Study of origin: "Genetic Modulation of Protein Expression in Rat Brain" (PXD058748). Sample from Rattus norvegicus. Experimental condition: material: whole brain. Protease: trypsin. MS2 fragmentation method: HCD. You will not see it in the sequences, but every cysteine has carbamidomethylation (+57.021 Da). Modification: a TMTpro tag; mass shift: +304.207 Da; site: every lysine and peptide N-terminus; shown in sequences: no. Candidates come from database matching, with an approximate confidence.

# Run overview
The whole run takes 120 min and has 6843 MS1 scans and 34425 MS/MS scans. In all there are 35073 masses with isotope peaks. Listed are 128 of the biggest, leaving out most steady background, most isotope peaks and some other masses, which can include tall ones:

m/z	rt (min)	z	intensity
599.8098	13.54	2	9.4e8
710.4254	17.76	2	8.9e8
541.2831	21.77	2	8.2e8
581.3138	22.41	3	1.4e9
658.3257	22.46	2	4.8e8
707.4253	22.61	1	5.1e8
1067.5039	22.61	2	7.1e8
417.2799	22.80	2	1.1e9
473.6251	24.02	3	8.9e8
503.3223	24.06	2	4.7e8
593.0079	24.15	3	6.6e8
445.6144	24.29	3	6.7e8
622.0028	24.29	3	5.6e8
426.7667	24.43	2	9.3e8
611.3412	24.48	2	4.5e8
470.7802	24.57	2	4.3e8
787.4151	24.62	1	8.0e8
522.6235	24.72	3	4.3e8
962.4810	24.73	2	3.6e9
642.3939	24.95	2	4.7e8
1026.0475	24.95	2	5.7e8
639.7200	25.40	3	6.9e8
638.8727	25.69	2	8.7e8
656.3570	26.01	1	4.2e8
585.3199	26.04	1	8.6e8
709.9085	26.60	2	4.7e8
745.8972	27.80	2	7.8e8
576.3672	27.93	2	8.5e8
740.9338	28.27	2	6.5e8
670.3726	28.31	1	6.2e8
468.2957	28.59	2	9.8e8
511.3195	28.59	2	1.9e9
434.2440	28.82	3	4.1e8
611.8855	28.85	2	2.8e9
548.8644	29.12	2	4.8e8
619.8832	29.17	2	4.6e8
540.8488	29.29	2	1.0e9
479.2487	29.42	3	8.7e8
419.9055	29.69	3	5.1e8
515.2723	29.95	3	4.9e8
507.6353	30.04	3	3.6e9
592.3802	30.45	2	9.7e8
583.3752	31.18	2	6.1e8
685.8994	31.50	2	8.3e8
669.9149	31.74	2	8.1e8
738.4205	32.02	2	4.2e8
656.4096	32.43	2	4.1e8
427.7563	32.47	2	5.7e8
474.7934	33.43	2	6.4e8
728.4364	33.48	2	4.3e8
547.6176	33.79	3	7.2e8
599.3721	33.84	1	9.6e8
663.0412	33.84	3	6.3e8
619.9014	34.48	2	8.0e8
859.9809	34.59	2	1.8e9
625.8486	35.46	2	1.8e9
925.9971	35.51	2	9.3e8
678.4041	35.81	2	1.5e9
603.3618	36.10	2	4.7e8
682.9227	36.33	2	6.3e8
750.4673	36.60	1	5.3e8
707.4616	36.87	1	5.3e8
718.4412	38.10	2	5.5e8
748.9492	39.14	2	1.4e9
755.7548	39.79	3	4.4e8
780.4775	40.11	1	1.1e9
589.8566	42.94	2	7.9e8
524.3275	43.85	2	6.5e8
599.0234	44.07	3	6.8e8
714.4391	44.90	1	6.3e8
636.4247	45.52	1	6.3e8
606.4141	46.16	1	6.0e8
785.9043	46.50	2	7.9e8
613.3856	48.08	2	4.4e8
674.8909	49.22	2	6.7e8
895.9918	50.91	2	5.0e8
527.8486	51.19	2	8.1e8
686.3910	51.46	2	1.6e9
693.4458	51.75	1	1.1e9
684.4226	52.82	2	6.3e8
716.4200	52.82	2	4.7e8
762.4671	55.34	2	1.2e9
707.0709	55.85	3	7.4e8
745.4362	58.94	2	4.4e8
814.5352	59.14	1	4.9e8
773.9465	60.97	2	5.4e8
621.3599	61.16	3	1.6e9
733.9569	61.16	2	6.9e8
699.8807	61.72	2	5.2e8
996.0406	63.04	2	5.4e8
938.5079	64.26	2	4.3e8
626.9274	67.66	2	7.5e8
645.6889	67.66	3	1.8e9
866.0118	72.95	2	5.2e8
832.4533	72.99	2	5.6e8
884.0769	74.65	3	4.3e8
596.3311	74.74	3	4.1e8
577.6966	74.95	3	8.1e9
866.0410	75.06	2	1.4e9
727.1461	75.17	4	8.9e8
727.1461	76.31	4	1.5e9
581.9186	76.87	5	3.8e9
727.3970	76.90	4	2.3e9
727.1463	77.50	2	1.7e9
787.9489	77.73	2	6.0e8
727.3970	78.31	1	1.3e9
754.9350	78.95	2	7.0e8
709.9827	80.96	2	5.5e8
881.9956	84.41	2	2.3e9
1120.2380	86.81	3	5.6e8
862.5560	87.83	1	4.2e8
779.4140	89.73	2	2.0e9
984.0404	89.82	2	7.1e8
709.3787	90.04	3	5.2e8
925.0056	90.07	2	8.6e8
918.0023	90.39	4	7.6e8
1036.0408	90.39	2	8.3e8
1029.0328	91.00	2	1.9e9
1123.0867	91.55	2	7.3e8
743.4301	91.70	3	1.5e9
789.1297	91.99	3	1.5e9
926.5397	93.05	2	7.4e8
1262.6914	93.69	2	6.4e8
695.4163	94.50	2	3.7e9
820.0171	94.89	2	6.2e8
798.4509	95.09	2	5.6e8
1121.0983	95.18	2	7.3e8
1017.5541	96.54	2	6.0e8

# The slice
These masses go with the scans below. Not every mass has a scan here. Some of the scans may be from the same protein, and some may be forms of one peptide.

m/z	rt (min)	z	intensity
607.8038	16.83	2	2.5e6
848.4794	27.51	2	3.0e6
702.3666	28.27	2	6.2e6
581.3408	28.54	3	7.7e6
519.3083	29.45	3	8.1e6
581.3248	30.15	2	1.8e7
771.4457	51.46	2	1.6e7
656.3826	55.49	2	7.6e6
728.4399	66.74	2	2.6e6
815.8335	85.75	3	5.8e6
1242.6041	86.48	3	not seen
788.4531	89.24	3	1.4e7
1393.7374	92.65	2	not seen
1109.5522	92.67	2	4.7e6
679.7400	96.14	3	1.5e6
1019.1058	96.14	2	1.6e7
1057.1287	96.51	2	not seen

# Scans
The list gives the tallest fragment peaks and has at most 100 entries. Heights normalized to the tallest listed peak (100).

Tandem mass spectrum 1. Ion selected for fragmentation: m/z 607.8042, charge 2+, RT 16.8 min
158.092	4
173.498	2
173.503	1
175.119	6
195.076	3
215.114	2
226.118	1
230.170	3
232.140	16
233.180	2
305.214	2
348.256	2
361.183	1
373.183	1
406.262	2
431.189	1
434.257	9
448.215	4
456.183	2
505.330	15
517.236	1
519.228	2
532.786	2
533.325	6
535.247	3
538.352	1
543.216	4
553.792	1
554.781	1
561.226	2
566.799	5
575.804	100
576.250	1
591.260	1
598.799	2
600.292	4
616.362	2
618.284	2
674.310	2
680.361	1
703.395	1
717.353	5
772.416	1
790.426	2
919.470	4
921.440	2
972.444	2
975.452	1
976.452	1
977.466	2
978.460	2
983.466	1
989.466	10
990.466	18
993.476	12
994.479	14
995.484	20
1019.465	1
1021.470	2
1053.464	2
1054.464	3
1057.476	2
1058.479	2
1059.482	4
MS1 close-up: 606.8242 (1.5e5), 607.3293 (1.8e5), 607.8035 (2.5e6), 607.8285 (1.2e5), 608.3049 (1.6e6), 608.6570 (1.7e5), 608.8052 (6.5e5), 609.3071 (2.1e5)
Likeliest peptide: EVM[+15.9949]SSEGR 99%
Protein: Ras-related protein Rap-2 (Rap2c, A6JMT3)
Ion assignments: y1-NH3 at 158.092 | y1 at 175.119 | y2-NH3 at 215.114 | y2 at 232.140 | cleaved tag at 305.214 | y3 at 361.183 | a1 at 406.262 | y4-NH3 at 431.189 | b1 at 434.257 | y4 at 448.215 | a2 at 505.330 | y5-H2O at 517.236 | b2 at 533.325 | y5 at 535.247 | p-CH4SO++ at 575.804 | p-H2O++ at 598.799 | b3-CH4SO at 616.362 | y6-CH4SO at 618.284 | b3 at 680.361 | b4-CH4SO at 703.395 | y7-CH4SO at 717.353 | b5-CH4SO at 790.426 | b6-CH4SO at 919.470 | b6 at 983.466

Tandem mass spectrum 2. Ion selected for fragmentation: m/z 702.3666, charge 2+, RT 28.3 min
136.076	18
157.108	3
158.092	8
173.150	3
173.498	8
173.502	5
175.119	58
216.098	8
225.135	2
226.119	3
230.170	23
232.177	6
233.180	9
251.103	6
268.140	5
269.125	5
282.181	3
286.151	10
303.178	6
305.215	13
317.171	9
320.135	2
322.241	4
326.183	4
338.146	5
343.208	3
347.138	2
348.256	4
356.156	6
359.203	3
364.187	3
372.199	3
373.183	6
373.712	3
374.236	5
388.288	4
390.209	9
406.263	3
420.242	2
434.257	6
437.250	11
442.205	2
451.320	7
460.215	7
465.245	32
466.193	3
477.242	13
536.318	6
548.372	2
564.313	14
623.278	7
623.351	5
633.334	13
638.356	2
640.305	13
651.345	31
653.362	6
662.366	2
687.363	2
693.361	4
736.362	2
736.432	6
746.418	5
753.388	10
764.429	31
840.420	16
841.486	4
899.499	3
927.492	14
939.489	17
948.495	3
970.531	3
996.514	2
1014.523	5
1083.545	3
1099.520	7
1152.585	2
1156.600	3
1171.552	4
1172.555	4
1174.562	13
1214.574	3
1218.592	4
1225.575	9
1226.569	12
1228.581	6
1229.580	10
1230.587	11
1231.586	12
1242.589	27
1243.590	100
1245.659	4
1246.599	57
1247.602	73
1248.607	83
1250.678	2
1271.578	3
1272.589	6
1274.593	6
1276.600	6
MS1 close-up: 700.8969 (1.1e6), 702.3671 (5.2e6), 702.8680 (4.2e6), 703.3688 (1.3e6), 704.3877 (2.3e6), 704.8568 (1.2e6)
Likeliest peptide: CVSIYSSQR 99%
Protein: Semaphorin-7A (Sema7a, A6J4Y5)
Ion assignments: Imm-Y at 136.076 | y1-H2O at 157.108 | y1-NH3 at 158.092 | y1 at 175.119 | y2-NH3 at 286.151 | y2 at 303.178 | cleaved tag at 305.215 | int SIY at 364.187 | y3-H2O at 372.199 | y3-NH3 at 373.183 | y3 at 390.209 | a1 at 437.250 | y4-NH3 at 460.215 | b1 at 465.245 | int YSSQ at 466.193 | y4 at 477.242 | a2 at 536.318 | b2 at 564.313 | y5-NH3 at 623.278 | a3 at 623.351 | b3-H2O at 633.334 | y5 at 640.305 | b3 at 651.345 | p-H2O++ at 693.361 | y6-NH3 at 736.362 | a4 at 736.432 | b4-H2O at 746.418 | y6 at 753.388 | b4 at 764.429 | y7 at 840.420 | a5 at 899.499 | b5 at 927.492 | y8 at 939.489 | b6-H2O at 996.514 | b6 at 1014.523 | b7-H2O at 1083.545

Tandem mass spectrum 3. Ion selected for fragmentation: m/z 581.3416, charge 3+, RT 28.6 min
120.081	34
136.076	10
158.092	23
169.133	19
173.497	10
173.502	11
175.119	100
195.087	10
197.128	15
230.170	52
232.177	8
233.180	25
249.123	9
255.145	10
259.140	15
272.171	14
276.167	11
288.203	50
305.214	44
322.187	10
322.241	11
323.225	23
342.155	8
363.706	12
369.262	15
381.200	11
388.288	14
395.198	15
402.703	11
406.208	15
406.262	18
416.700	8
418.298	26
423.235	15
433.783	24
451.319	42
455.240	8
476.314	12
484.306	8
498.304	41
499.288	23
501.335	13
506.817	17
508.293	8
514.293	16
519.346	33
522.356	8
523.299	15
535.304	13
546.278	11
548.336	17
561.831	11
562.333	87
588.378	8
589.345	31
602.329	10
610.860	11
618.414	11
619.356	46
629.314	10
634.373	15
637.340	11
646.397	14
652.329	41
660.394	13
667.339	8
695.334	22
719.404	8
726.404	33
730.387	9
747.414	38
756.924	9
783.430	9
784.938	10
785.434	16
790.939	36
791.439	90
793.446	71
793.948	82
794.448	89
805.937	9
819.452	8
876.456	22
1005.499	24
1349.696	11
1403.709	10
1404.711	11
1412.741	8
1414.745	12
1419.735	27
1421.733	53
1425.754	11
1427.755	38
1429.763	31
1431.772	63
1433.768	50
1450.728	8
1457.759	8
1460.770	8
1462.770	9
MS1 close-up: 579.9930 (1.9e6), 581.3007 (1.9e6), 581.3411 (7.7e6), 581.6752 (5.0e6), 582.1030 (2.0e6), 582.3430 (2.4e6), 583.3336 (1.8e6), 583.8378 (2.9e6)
Likeliest peptide: KEEQPVFTR 99%
Protein: Proline-rich coiled-coil 2C (Prrc2c, A0ABK0LXS5)
Ion assignments: Imm-F at 120.081 | y1-NH3 at 158.092 | y1 at 175.119 | y2-NH3 at 259.140 | y2 at 276.167 | cleaved tag at 305.214 | b1++ at 369.262 | y3-NH3 at 406.208 | y3 at 423.235 | b2++ at 433.783 | b3++ at 498.304 | b4++ at 562.333 | y5-NH3 at 602.329 | b5++ at 610.860 | y5 at 619.356 | b6++ at 660.394 | y6-NH3 at 730.387 | y6 at 747.414 | y7 at 876.456 | y8 at 1005.499

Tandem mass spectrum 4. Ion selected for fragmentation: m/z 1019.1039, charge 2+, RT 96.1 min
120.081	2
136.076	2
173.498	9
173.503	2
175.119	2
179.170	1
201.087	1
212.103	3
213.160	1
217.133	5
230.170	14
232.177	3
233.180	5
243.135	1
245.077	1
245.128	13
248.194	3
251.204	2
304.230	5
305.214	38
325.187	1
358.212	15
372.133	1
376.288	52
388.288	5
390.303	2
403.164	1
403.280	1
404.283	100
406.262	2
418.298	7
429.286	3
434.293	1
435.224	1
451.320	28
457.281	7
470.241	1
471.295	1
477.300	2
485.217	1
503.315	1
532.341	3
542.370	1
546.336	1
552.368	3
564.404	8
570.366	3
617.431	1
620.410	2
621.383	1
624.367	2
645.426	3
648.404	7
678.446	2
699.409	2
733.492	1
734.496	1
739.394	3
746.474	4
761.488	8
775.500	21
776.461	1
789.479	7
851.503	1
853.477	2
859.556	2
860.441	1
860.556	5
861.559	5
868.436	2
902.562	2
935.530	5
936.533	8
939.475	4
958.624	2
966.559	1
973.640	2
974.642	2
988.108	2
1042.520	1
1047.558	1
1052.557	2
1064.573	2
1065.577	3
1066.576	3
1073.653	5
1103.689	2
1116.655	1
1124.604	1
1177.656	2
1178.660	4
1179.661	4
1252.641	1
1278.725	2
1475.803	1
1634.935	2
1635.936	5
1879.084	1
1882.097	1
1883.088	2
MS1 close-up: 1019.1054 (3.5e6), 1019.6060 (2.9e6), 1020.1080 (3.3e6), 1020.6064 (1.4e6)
Likeliest peptide: VPFLVLECPNLK 99%
Protein: Oligosaccharyltransferase complex subunit OSTC (Ostc, B0K025)
Ion assignments: Imm-F at 120.081 | int PN at 212.103 | int LV at 213.160 | int PF-CO at 217.133 | int LE at 243.135 | int PF at 245.128 | cleaved tag at 305.214 | int PNL at 325.187 | int PFL at 358.212 | int CPN at 372.133 | a1 at 376.288 | int LEC at 403.164 | b1 at 404.283 | y1-NH3 at 434.293 | y1 at 451.320 | int PFLV at 457.281 | int CPNL at 485.217 | y2 at 564.404 | int PFLVL at 570.366 | a3 at 620.410 | b3 at 648.404 | y3 at 678.446 | int PFLVLE at 699.409 | a4 at 733.492 | b4 at 761.488 | y4 at 775.500 | b5 at 860.556 | y5 at 935.530 | b6 at 973.640 | y6 at 1064.573 | y7 at 1177.656

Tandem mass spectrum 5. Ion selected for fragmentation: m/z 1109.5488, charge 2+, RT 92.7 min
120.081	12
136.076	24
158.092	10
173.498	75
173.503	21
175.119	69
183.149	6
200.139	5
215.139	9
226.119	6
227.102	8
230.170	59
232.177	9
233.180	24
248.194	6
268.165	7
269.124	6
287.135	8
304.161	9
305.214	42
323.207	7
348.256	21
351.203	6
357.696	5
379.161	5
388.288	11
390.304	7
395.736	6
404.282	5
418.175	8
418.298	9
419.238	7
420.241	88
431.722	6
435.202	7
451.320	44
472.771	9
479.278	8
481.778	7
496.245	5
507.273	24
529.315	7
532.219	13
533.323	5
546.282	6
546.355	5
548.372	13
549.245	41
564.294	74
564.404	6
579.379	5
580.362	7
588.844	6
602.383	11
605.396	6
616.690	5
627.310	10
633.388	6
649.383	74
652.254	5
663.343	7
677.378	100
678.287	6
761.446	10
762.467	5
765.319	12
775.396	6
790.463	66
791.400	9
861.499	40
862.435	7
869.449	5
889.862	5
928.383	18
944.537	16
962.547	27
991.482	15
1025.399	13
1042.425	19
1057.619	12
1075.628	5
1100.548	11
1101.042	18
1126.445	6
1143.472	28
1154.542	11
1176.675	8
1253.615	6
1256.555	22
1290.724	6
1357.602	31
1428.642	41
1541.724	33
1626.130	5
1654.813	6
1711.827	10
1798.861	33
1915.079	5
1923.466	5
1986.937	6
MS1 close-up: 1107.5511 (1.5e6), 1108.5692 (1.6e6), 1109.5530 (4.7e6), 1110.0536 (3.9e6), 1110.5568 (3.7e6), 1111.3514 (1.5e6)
Likeliest peptide: DSGIIATLTNYSENMER 99%
Protein: Protein TANC2 (Tanc2, A0A8L2R2A4)
Ion assignments: Imm-Y at 136.076 | y1-NH3 at 158.092 | y1 at 175.119 | int TL at 215.139 | y2-NH3 at 287.135 | y2 at 304.161 | cleaved tag at 305.214 | int TNY at 379.161 | y3-NH3 at 418.175 | b1 at 420.241 | y3 at 435.202 | a2 at 479.278 | b2 at 507.273 | y4-NH3 at 532.219 | b3-H2O at 546.282 | y4 at 549.245 | b3 at 564.294 | a4 at 649.383 | b4 at 677.378 | y5 at 678.287 | a5 at 762.467 | y6 at 765.319 | b5 at 790.463 | b6 at 861.499 | y7 at 928.383 | b7-H2O at 944.537 | b7 at 962.547 | y8-NH3 at 1025.399 | y8 at 1042.425 | b8-H2O at 1057.619 | b8 at 1075.628 | p-H2O++ at 1100.548 | p-NH3++ at 1101.042 | y9-NH3 at 1126.445 | y9 at 1143.472 | b9 at 1176.675 | y10 at 1256.555 | b10 at 1290.724 | y11 at 1357.602 | y12 at 1428.642 | y13 at 1541.724 | y14 at 1654.813 | y15 at 1711.827 | y16 at 1798.861

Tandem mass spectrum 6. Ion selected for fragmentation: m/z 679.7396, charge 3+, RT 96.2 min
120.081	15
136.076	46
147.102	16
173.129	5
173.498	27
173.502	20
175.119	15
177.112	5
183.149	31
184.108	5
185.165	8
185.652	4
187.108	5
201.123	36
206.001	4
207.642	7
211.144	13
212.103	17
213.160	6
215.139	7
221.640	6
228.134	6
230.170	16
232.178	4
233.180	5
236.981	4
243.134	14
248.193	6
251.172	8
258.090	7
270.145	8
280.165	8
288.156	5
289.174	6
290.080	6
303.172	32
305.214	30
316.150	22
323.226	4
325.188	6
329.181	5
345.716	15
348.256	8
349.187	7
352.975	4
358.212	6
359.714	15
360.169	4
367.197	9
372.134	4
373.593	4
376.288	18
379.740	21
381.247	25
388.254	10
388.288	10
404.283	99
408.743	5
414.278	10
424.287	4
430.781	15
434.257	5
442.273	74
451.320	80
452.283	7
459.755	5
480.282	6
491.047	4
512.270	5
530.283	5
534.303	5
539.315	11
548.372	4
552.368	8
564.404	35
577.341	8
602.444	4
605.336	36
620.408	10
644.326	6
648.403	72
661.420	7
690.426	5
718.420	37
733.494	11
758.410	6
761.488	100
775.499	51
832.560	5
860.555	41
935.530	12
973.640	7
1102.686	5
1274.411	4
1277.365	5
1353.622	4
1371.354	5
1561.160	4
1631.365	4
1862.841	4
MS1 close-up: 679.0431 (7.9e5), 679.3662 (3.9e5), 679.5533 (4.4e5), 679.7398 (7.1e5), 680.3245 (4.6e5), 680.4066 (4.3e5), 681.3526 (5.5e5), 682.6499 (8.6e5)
Same neutral mass as scan 4, at another charge and at about the same time. The peaks in common include that scan's b3, b4, b5, b6, y1, y2, y4 and y5.
Likeliest peptide: VPFLVLECPNLK 99%
Protein: Oligosaccharyltransferase complex subunit OSTC (Ostc, B0K025)
Ion assignments: Imm-F at 120.081 | cleaved tag at 305.214 | int PNL at 325.188 | int PFL at 358.212 | int CPN at 372.134 | a1 at 376.288 | y4-NH3++ at 379.740 | y4++ at 388.254 | b1 at 404.283 | y1 at 451.320 | y5-NH3++ at 459.755 | y2 at 564.404 | a3 at 620.408 | b3 at 648.403 | y3-NH3 at 661.420 | a4 at 733.494 | b4 at 761.488 | y4 at 775.499 | a5 at 832.560 | b5 at 860.555 | y5 at 935.530 | b6 at 973.640 | b7 at 1102.686

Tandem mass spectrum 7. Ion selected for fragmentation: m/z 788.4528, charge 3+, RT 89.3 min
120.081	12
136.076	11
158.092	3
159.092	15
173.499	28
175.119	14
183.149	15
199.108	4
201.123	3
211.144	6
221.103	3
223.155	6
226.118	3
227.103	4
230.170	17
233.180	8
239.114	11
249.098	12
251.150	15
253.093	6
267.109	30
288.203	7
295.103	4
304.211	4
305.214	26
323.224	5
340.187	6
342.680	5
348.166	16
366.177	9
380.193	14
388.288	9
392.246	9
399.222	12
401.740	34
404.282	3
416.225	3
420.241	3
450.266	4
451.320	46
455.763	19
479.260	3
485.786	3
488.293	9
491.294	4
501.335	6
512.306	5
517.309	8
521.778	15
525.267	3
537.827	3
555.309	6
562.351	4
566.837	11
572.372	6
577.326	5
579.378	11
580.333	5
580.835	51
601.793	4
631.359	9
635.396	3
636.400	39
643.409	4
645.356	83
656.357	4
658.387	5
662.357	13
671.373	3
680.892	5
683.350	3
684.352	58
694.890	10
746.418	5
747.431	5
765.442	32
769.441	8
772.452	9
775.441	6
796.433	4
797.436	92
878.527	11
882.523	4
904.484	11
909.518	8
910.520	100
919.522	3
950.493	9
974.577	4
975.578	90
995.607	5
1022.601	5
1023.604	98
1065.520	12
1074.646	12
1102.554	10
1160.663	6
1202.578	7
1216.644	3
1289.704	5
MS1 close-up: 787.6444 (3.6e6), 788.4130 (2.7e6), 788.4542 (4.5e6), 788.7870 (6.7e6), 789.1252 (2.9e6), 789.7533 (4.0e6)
Likeliest peptide: SYEILLHEVPIEGQK 99%
Protein: Krev interaction trapped protein 1 (Krit1, A6K277)
Ion assignments: Imm-Y at 136.076 | int PI-CO at 183.149 | int PI at 211.144 | int LH-CO at 223.155 | int HE-CO at 239.114 | int HE-H2O at 249.098 | int LH at 251.150 | int HE at 267.109 | cleaved tag at 305.214 | int PIE at 340.187 | int HEV-H2O at 348.166 | int HEV at 366.177 | int LHE at 380.193 | b1 at 392.246 | y1 at 451.320 | int LHEV at 479.260 | y6++ at 488.293 | int PIEGQ at 525.267 | y7++ at 537.827 | b2 at 555.309 | y2-NH3 at 562.351 | y2 at 579.378 | b7++ at 580.835 | y3 at 636.400 | b8++ at 645.356 | a3 at 656.357 | b3 at 684.352 | b9++ at 694.890 | y4-H2O at 747.431 | y4 at 765.442 | a4 at 769.441 | y11-NH3++ at 775.441 | b4 at 797.436 | y5 at 878.527 | a5 at 882.523 | b5 at 910.520 | y6 at 975.578 | a6 at 995.607 | b6 at 1023.604 | y7 at 1074.646 | b7 at 1160.663 | b8 at 1289.704
Likely interfering peptide: WGNIEWAHDYELQELR (3+), giving y1 at 175.119 | y2 at 288.203 | y5 at 658.387 | b3 at 662.357 | b5 at 904.484 | y7 at 950.493 | y8 at 1065.520 | y9 at 1202.578

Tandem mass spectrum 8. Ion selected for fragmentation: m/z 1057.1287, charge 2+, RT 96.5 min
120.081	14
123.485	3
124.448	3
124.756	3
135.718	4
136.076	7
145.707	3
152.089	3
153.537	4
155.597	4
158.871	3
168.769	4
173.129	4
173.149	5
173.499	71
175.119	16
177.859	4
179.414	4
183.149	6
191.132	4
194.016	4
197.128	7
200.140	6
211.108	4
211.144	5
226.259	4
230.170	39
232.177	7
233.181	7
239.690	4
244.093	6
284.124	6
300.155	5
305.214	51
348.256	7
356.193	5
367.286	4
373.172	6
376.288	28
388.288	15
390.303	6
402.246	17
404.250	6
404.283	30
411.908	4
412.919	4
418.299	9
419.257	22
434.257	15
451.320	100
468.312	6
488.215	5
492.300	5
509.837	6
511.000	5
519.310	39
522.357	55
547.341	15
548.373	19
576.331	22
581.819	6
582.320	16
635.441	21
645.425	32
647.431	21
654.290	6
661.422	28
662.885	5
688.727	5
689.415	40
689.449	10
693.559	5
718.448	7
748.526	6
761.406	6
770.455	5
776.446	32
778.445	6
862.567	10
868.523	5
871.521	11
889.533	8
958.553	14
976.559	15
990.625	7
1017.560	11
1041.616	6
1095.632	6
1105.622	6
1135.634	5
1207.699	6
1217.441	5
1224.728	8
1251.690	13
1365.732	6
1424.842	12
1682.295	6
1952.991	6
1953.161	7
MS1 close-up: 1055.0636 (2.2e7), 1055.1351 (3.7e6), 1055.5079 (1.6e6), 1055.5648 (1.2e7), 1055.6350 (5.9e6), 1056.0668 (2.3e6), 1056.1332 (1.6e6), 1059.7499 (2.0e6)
Likeliest peptide: VDGISISFQNLLAK 99%
Protein: AP-3 complex subunit delta-1 (Ap3d1, F7F0K5)
Ion assignments: Imm-F at 120.081 | cleaved tag at 305.214 | int QNL at 356.193 | int DGIS at 373.172 | a1 at 376.288 | b1 at 404.283 | y1 at 451.320 | b2 at 519.310 | y2 at 522.357 | b3 at 576.331 | y3 at 635.441 | a4 at 661.422 | b4 at 689.415 | y4 at 748.526 | b5 at 776.446 | y5 at 862.567 | b6-H2O at 871.521 | b6 at 889.533 | b7-H2O at 958.553 | b7 at 976.559 | y6 at 990.625 | b8-H2O at 1105.622 | y8-NH3 at 1207.699 | y8 at 1224.728 | b9 at 1251.690 | b10 at 1365.732 | y10 at 1424.842

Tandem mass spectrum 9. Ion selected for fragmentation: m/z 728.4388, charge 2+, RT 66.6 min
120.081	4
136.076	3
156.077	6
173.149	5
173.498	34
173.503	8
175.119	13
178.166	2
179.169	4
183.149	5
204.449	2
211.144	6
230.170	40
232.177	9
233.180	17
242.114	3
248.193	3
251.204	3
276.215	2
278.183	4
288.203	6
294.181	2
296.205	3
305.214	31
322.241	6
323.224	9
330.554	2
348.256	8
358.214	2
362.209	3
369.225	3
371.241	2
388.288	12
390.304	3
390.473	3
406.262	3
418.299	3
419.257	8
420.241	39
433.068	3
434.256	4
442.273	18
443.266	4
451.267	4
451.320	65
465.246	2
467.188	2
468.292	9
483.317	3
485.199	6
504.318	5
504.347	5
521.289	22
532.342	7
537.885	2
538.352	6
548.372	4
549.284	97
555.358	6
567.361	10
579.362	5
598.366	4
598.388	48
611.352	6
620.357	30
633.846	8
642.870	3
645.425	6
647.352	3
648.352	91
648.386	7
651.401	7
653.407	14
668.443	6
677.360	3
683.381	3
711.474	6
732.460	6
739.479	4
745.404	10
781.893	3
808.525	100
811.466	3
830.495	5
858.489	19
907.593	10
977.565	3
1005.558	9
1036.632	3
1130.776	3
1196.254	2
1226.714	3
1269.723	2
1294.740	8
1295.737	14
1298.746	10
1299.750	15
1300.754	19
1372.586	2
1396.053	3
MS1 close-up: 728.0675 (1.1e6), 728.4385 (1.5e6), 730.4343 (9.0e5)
Likeliest peptide: DEVPIFK 95%
Protein: RING-type E3 ubiquitin transferase (Dzip3, D4A1V8)
Ion assignments: Imm-F at 120.081 | int PI-CO at 183.149 | int PI at 211.144 | cleaved tag at 305.214 | int PIF at 358.214 | b1 at 420.241 | y1 at 451.320 | a2 at 521.289 | b2 at 549.284 | y2 at 598.388 | a3 at 620.357 | b3 at 648.352 | y3 at 711.474 | b4 at 745.404 | y4 at 808.525 | a5 at 830.495 | b5 at 858.489 | y5 at 907.593 | a6 at 977.565 | b6 at 1005.558 | y6 at 1036.632

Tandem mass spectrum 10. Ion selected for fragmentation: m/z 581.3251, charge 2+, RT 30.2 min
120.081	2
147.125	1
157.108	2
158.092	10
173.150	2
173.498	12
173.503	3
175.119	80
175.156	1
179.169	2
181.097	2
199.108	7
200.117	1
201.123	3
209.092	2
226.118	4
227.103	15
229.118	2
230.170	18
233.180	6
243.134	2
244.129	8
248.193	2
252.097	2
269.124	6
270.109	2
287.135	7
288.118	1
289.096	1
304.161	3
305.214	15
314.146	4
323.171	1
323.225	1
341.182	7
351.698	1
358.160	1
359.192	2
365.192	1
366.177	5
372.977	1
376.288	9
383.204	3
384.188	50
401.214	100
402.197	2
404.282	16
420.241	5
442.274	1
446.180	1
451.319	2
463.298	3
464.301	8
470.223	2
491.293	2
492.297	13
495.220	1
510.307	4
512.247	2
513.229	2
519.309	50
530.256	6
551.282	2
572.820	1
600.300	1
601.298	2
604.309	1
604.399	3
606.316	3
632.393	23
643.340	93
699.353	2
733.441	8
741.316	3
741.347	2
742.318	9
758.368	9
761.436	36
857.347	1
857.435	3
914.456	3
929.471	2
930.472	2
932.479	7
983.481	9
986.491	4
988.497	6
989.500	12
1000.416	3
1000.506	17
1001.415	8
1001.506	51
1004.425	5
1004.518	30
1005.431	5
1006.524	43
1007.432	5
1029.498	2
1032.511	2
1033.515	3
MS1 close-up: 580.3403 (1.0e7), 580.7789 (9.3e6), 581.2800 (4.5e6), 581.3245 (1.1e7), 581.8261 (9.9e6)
Likeliest peptide: VDLEPER 99%
Protein: Ras-related protein Rap-2 (Rap2c, A6JMT3)
Ion assignments: y1-H2O at 157.108 | y1-NH3 at 158.092 | y1 at 175.119 | int EP-CO at 199.108 | int DL-CO at 201.123 | int EP-H2O at 209.092 | int EP at 227.103 | int DL at 229.118 | int LE at 243.134 | y2-NH3 at 287.135 | y2 at 304.161 | cleaved tag at 305.214 | int DLE at 358.160 | a1 at 376.288 | y3-H2O at 383.204 | y3-NH3 at 384.188 | y3 at 401.214 | b1 at 404.282 | y4-H2O at 512.247 | y4-NH3 at 513.229 | b2 at 519.309 | y4 at 530.256 | a3 at 604.399 | b3 at 632.393 | y5 at 643.340 | a4 at 733.441 | y6-NH3 at 741.347 | y6 at 758.368 | b4 at 761.436

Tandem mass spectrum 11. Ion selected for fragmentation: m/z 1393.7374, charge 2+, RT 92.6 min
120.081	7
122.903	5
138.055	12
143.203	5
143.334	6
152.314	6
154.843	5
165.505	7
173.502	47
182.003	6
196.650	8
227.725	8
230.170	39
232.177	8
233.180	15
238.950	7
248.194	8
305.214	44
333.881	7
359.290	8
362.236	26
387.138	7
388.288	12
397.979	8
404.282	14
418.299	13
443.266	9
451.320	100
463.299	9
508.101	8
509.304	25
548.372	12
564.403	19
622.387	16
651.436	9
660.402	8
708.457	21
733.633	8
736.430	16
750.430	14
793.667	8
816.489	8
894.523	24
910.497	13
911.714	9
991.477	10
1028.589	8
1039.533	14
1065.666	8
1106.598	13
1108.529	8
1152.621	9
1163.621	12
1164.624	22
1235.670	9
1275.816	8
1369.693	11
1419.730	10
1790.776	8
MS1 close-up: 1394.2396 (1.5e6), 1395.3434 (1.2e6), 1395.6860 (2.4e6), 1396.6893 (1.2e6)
Likeliest peptide: GFLNSSELSELAAGPDGEGSLK 99%
Protein: Elongation factor Ts, mitochondrial (Tsfm, Q9QYU2)
Ion assignments: Imm-F at 120.081 | cleaved tag at 305.214 | b1 at 362.236 | y1 at 451.320 | b2 at 509.304 | y2 at 564.403 | b3 at 622.387 | y3 at 651.436 | y4 at 708.457 | b4 at 736.430 | y6 at 894.523 | b6 at 910.497 | b7 at 1039.533 | y8 at 1106.598 | b8 at 1152.621 | y9 at 1163.621

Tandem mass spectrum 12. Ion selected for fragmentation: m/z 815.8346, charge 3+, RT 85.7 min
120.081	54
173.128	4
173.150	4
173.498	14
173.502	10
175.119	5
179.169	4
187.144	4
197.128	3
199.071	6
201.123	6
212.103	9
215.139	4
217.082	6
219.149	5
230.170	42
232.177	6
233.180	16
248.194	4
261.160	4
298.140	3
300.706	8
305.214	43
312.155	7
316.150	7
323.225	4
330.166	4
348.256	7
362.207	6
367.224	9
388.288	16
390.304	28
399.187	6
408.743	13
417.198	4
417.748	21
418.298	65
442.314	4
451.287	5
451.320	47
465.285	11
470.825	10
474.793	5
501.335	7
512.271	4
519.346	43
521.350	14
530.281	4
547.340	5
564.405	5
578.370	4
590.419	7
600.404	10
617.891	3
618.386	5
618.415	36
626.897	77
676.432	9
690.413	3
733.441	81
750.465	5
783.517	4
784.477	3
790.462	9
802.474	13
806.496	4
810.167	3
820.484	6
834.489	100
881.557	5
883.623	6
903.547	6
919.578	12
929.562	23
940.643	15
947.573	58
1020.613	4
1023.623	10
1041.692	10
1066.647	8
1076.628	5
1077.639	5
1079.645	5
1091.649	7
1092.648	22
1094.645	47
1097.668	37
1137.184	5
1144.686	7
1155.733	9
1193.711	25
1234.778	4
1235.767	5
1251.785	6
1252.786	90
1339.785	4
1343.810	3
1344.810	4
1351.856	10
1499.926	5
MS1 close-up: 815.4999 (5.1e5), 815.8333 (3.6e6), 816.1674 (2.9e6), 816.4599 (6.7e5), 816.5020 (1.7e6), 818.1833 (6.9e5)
Likeliest peptide: LTVDTIFVPNTGKK 99%
Protein: Non-selective voltage-gated ion channel VDAC3 (Vdac3, Q9R1Z0)
Ion assignments: Imm-F at 120.081 | int TV-CO at 173.128 | int TI-CO at 187.144 | int VP at 197.128 | int DT-H2O at 199.071 | int TV at 201.123 | int PN at 212.103 | int TI at 215.139 | int DT at 217.082 | int IF at 261.160 | int TVD-H2O at 298.140 | cleaved tag at 305.214 | int DTI-H2O at 312.155 | int TVD at 316.150 | int DTI at 330.166 | int TIF at 362.207 | a1 at 390.304 | int TVDT at 417.198 | b1 at 418.298 | y2++ at 442.314 | y1 at 451.320 | y3++ at 470.825 | b2-H2O at 501.335 | b2 at 519.346 | y4++ at 521.350 | y5++ at 578.370 | a3 at 590.419 | b3-H2O at 600.404 | y6-H2O++ at 617.891 | y6-NH3++ at 618.386 | b3 at 618.415 | y6++ at 626.897 | y7++ at 676.432 | b4 at 733.441 | int PNTGK at 802.474 | a5 at 806.496 | b5 at 834.489 | y2 at 883.623 | a6 at 919.578 | b6-H2O at 929.562 | y3 at 940.643 | b6 at 947.573 | y4 at 1041.692 | a7 at 1066.647 | b7-H2O at 1076.628 | b7-H2O iso1 at 1077.639 | b7 at 1094.645 | y5 at 1155.733 | b8 at 1193.711 | y6-H2O at 1234.778 | y6-NH3 at 1235.767 | y6 at 1252.786 | y7 at 1351.856

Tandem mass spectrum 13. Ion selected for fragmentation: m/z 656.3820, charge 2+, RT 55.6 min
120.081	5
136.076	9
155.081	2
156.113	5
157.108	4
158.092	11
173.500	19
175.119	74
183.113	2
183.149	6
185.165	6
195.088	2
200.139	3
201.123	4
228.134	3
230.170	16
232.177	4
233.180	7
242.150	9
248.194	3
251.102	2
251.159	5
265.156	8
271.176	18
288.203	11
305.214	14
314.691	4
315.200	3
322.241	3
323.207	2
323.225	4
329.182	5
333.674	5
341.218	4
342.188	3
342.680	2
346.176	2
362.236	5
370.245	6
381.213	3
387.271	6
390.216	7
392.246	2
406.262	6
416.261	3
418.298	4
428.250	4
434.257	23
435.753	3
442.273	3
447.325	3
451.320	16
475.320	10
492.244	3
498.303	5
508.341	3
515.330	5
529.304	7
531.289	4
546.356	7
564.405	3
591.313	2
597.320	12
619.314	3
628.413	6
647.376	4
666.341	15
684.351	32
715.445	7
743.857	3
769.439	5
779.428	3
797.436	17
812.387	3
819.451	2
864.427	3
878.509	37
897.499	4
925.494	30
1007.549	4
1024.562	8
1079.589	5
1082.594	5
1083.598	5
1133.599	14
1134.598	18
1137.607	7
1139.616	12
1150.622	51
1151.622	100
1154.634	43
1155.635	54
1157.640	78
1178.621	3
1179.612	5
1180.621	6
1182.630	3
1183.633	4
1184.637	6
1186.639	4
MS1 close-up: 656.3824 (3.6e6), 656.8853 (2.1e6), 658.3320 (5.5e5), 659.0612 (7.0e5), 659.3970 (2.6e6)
Likeliest peptide: EYSLQVLR 99%
Protein: Serine hydroxymethyltransferase (Shmt2, A6HQW0)
Ion assignments: Imm-Y at 136.076 | y1-H2O at 157.108 | y1-NH3 at 158.092 | y1 at 175.119 | y2-NH3 at 271.176 | y2 at 288.203 | cleaved tag at 305.214 | int SLQ at 329.182 | int LQV at 341.218 | y3-NH3 at 370.245 | y3 at 387.271 | a1 at 406.262 | int SLQV at 428.250 | b1 at 434.257 | int YSLQ at 492.244 | y4-NH3 at 498.303 | y4 at 515.330 | b2 at 597.320 | y5 at 628.413 | p-H2O++ at 647.376 | b3-H2O at 666.341 | b3 at 684.351 | y6 at 715.445 | a4 at 769.439 | b4-H2O at 779.428 | b4 at 797.436 | y7 at 878.509 | a5 at 897.499 | b5 at 925.494 | b6 at 1024.562

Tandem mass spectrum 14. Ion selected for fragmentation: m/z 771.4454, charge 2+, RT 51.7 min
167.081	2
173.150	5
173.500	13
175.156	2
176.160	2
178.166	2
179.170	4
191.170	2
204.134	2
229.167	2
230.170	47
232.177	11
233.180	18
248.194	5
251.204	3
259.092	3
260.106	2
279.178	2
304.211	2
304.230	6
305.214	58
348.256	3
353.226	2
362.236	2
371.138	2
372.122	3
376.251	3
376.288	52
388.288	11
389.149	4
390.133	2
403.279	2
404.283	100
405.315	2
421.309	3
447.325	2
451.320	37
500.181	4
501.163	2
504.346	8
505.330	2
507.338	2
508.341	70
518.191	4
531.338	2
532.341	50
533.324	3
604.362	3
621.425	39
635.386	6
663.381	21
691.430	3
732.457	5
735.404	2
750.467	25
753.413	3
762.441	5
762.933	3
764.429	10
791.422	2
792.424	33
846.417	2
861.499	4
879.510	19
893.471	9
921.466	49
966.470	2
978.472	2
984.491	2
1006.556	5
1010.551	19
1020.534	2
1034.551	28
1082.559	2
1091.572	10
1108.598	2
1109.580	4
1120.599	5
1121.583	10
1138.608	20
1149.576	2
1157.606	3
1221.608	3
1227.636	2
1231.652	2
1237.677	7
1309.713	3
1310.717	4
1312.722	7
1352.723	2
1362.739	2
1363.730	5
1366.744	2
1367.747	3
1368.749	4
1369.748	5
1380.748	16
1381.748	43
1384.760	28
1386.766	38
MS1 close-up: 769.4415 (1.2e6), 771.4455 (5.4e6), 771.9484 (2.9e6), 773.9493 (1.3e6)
Likeliest peptide: VQMEELGK 99%
Protein: Plectin (Plec, P30427)
Ion assignments: int EE at 259.092 | int QM at 260.106 | cleaved tag at 305.214 | int QME-H2O at 371.138 | int MEE-H2O at 372.122 | a1 at 376.288 | int QME at 389.149 | int MEE at 390.133 | b1 at 404.283 | y1 at 451.320 | a2 at 504.346 | y2 at 508.341 | int QMEE at 518.191 | b2 at 532.341 | y3 at 621.425 | a3 at 635.386 | b3 at 663.381 | y4-H2O at 732.457 | y4 at 750.467 | p-H2O++ at 762.441 | p-NH3++ at 762.933 | a4 at 764.429 | b4 at 792.424 | y5-H2O at 861.499 | y5 at 879.510 | a5 at 893.471 | b5 at 921.466 | a6 at 1006.556 | y6 at 1010.551 | b6 at 1034.551 | b7 at 1091.572 | y7-H2O at 1120.599 | y7-NH3 at 1121.583 | y7 at 1138.608

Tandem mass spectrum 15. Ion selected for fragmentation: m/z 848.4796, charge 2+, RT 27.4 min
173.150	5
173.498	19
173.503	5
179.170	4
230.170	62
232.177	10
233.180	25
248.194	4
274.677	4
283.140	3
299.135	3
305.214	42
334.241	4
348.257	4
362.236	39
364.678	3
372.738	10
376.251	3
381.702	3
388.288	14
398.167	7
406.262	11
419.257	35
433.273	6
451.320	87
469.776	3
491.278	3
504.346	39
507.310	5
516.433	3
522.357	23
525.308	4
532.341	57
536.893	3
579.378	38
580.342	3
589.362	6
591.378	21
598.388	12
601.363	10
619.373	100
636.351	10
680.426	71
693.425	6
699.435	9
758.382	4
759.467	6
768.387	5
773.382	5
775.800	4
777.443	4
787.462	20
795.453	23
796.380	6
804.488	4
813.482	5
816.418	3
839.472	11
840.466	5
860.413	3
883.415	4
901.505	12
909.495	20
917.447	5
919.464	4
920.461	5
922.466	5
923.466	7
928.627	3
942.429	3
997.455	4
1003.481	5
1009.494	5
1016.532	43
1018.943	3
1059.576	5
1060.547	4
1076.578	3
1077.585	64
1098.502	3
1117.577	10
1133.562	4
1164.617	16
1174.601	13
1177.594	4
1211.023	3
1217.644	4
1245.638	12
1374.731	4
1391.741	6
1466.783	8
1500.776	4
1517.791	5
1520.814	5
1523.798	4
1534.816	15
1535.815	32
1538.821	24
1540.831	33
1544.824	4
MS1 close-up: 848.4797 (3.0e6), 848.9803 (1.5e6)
Likeliest peptide: GGLSPANDTGAK 99%
Protein: Glycylpeptide N-tetradecanoyltransferase 1 (Nmt1, Q8K1Q0)
Ion assignments: int PAN at 283.140 | cleaved tag at 305.214 | a1 at 334.241 | b1 at 362.236 | int PAND at 398.167 | b2 at 419.257 | y1 at 451.320 | a3 at 504.346 | y2 at 522.357 | b3 at 532.341 | y3 at 579.378 | a4 at 591.378 | b4-H2O at 601.363 | b4 at 619.373 | y4 at 680.426 | a6 at 759.467 | y5-H2O at 777.443 | b6 at 787.462 | y5 at 795.453 | p-H2O++ at 839.472 | b7 at 901.505 | y6 at 909.495 | b8 at 1016.532 | y8-H2O at 1059.576 | y8 at 1077.585 | b9 at 1117.577 | y9 at 1164.617 | b10 at 1174.601 | a11 at 1217.644 | b11 at 1245.638

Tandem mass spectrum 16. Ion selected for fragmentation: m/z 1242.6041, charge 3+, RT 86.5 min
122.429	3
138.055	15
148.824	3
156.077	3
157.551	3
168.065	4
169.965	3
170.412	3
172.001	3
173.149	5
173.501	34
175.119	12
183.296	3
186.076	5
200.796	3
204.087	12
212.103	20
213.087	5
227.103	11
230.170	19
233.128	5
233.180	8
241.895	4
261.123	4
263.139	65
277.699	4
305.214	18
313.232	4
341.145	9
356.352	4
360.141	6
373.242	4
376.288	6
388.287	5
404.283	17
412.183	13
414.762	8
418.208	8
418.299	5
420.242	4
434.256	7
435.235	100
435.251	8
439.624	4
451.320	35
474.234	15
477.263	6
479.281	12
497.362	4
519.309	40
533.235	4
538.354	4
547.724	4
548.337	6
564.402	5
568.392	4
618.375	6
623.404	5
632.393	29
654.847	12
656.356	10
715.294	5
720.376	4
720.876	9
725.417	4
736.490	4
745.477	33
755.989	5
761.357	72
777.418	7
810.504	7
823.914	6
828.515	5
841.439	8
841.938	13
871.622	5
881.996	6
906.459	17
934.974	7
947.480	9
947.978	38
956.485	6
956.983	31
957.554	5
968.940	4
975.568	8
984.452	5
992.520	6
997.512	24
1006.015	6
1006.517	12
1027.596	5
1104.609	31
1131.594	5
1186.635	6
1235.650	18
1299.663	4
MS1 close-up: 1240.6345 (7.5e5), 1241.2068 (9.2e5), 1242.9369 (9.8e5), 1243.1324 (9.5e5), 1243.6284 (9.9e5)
Likeliest peptide: VDIITEEMPENALPSDEDDKDPNDPYR 90%
Protein: AP-3 complex subunit delta-1 (Ap3d1, F7F0K5)
Ion assignments: y1 at 175.119 | cleaved tag at 305.214 | int PEN at 341.145 | int TEE at 360.141 | a1 at 376.288 | b1 at 404.283 | int PENA at 412.183 | y3-NH3 at 418.208 | y3 at 435.235 | b2 at 519.309 | y4-NH3 at 533.235 | b3 at 632.393 | y8++ at 654.847 | b4 at 745.477 | y6 at 761.357 | b5-H2O at 828.515 | b6-H2O at 957.554 | b6 at 975.568 | b7 at 1104.609 | b8 at 1235.650

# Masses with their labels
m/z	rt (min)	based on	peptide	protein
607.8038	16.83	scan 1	EVM[+15.9949]SSEGR	Rap2c
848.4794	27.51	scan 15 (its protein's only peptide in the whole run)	GGLSPANDTGAK	Nmt1 (rests on one peptide)
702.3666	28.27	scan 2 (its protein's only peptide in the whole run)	CVSIYSSQR	Sema7a (rests on one peptide)
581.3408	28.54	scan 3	KEEQPVFTR	Prrc2c
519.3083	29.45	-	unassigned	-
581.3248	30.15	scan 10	VDLEPER	Rap2c
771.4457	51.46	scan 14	VQMEELGK	Plec
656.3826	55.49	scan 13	EYSLQVLR	Shmt2
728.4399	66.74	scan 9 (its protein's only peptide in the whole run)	DEVPIFK	Dzip3 (rests on one peptide)
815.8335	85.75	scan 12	LTVDTIFVPNTGKK	Vdac3
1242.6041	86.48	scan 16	VDIITEEMPENALPSDEDDKDPNDPYR	Ap3d1
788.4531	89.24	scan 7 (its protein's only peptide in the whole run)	SYEILLHEVPIEGQK	Krit1 (rests on one peptide)
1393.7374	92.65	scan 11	GFLNSSELSELAAGPDGEGSLK	Tsfm
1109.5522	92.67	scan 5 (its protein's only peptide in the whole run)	DSGIIATLTNYSENMER	Tanc2 (rests on one peptide)
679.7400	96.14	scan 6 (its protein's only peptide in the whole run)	VPFLVLECPNLK	Ostc (rests on one peptide)
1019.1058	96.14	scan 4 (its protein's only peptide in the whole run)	VPFLVLECPNLK	Ostc (rests on one peptide)
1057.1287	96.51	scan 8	VDGISISFQNLLAK	Ap3d1

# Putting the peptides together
- Scans 1 and 10: 2 peptides of Ras-related protein Rap-2 (Rap2c, A6JMT3). These scans cover residues 118-132 of its 183 residues.
- Scans 8 and 16: 2 peptides of AP-3 complex subunit delta-1 (Ap3d1, F7F0K5). These scans cover residues 770-796 and 1125-1138 of its 1204 residues.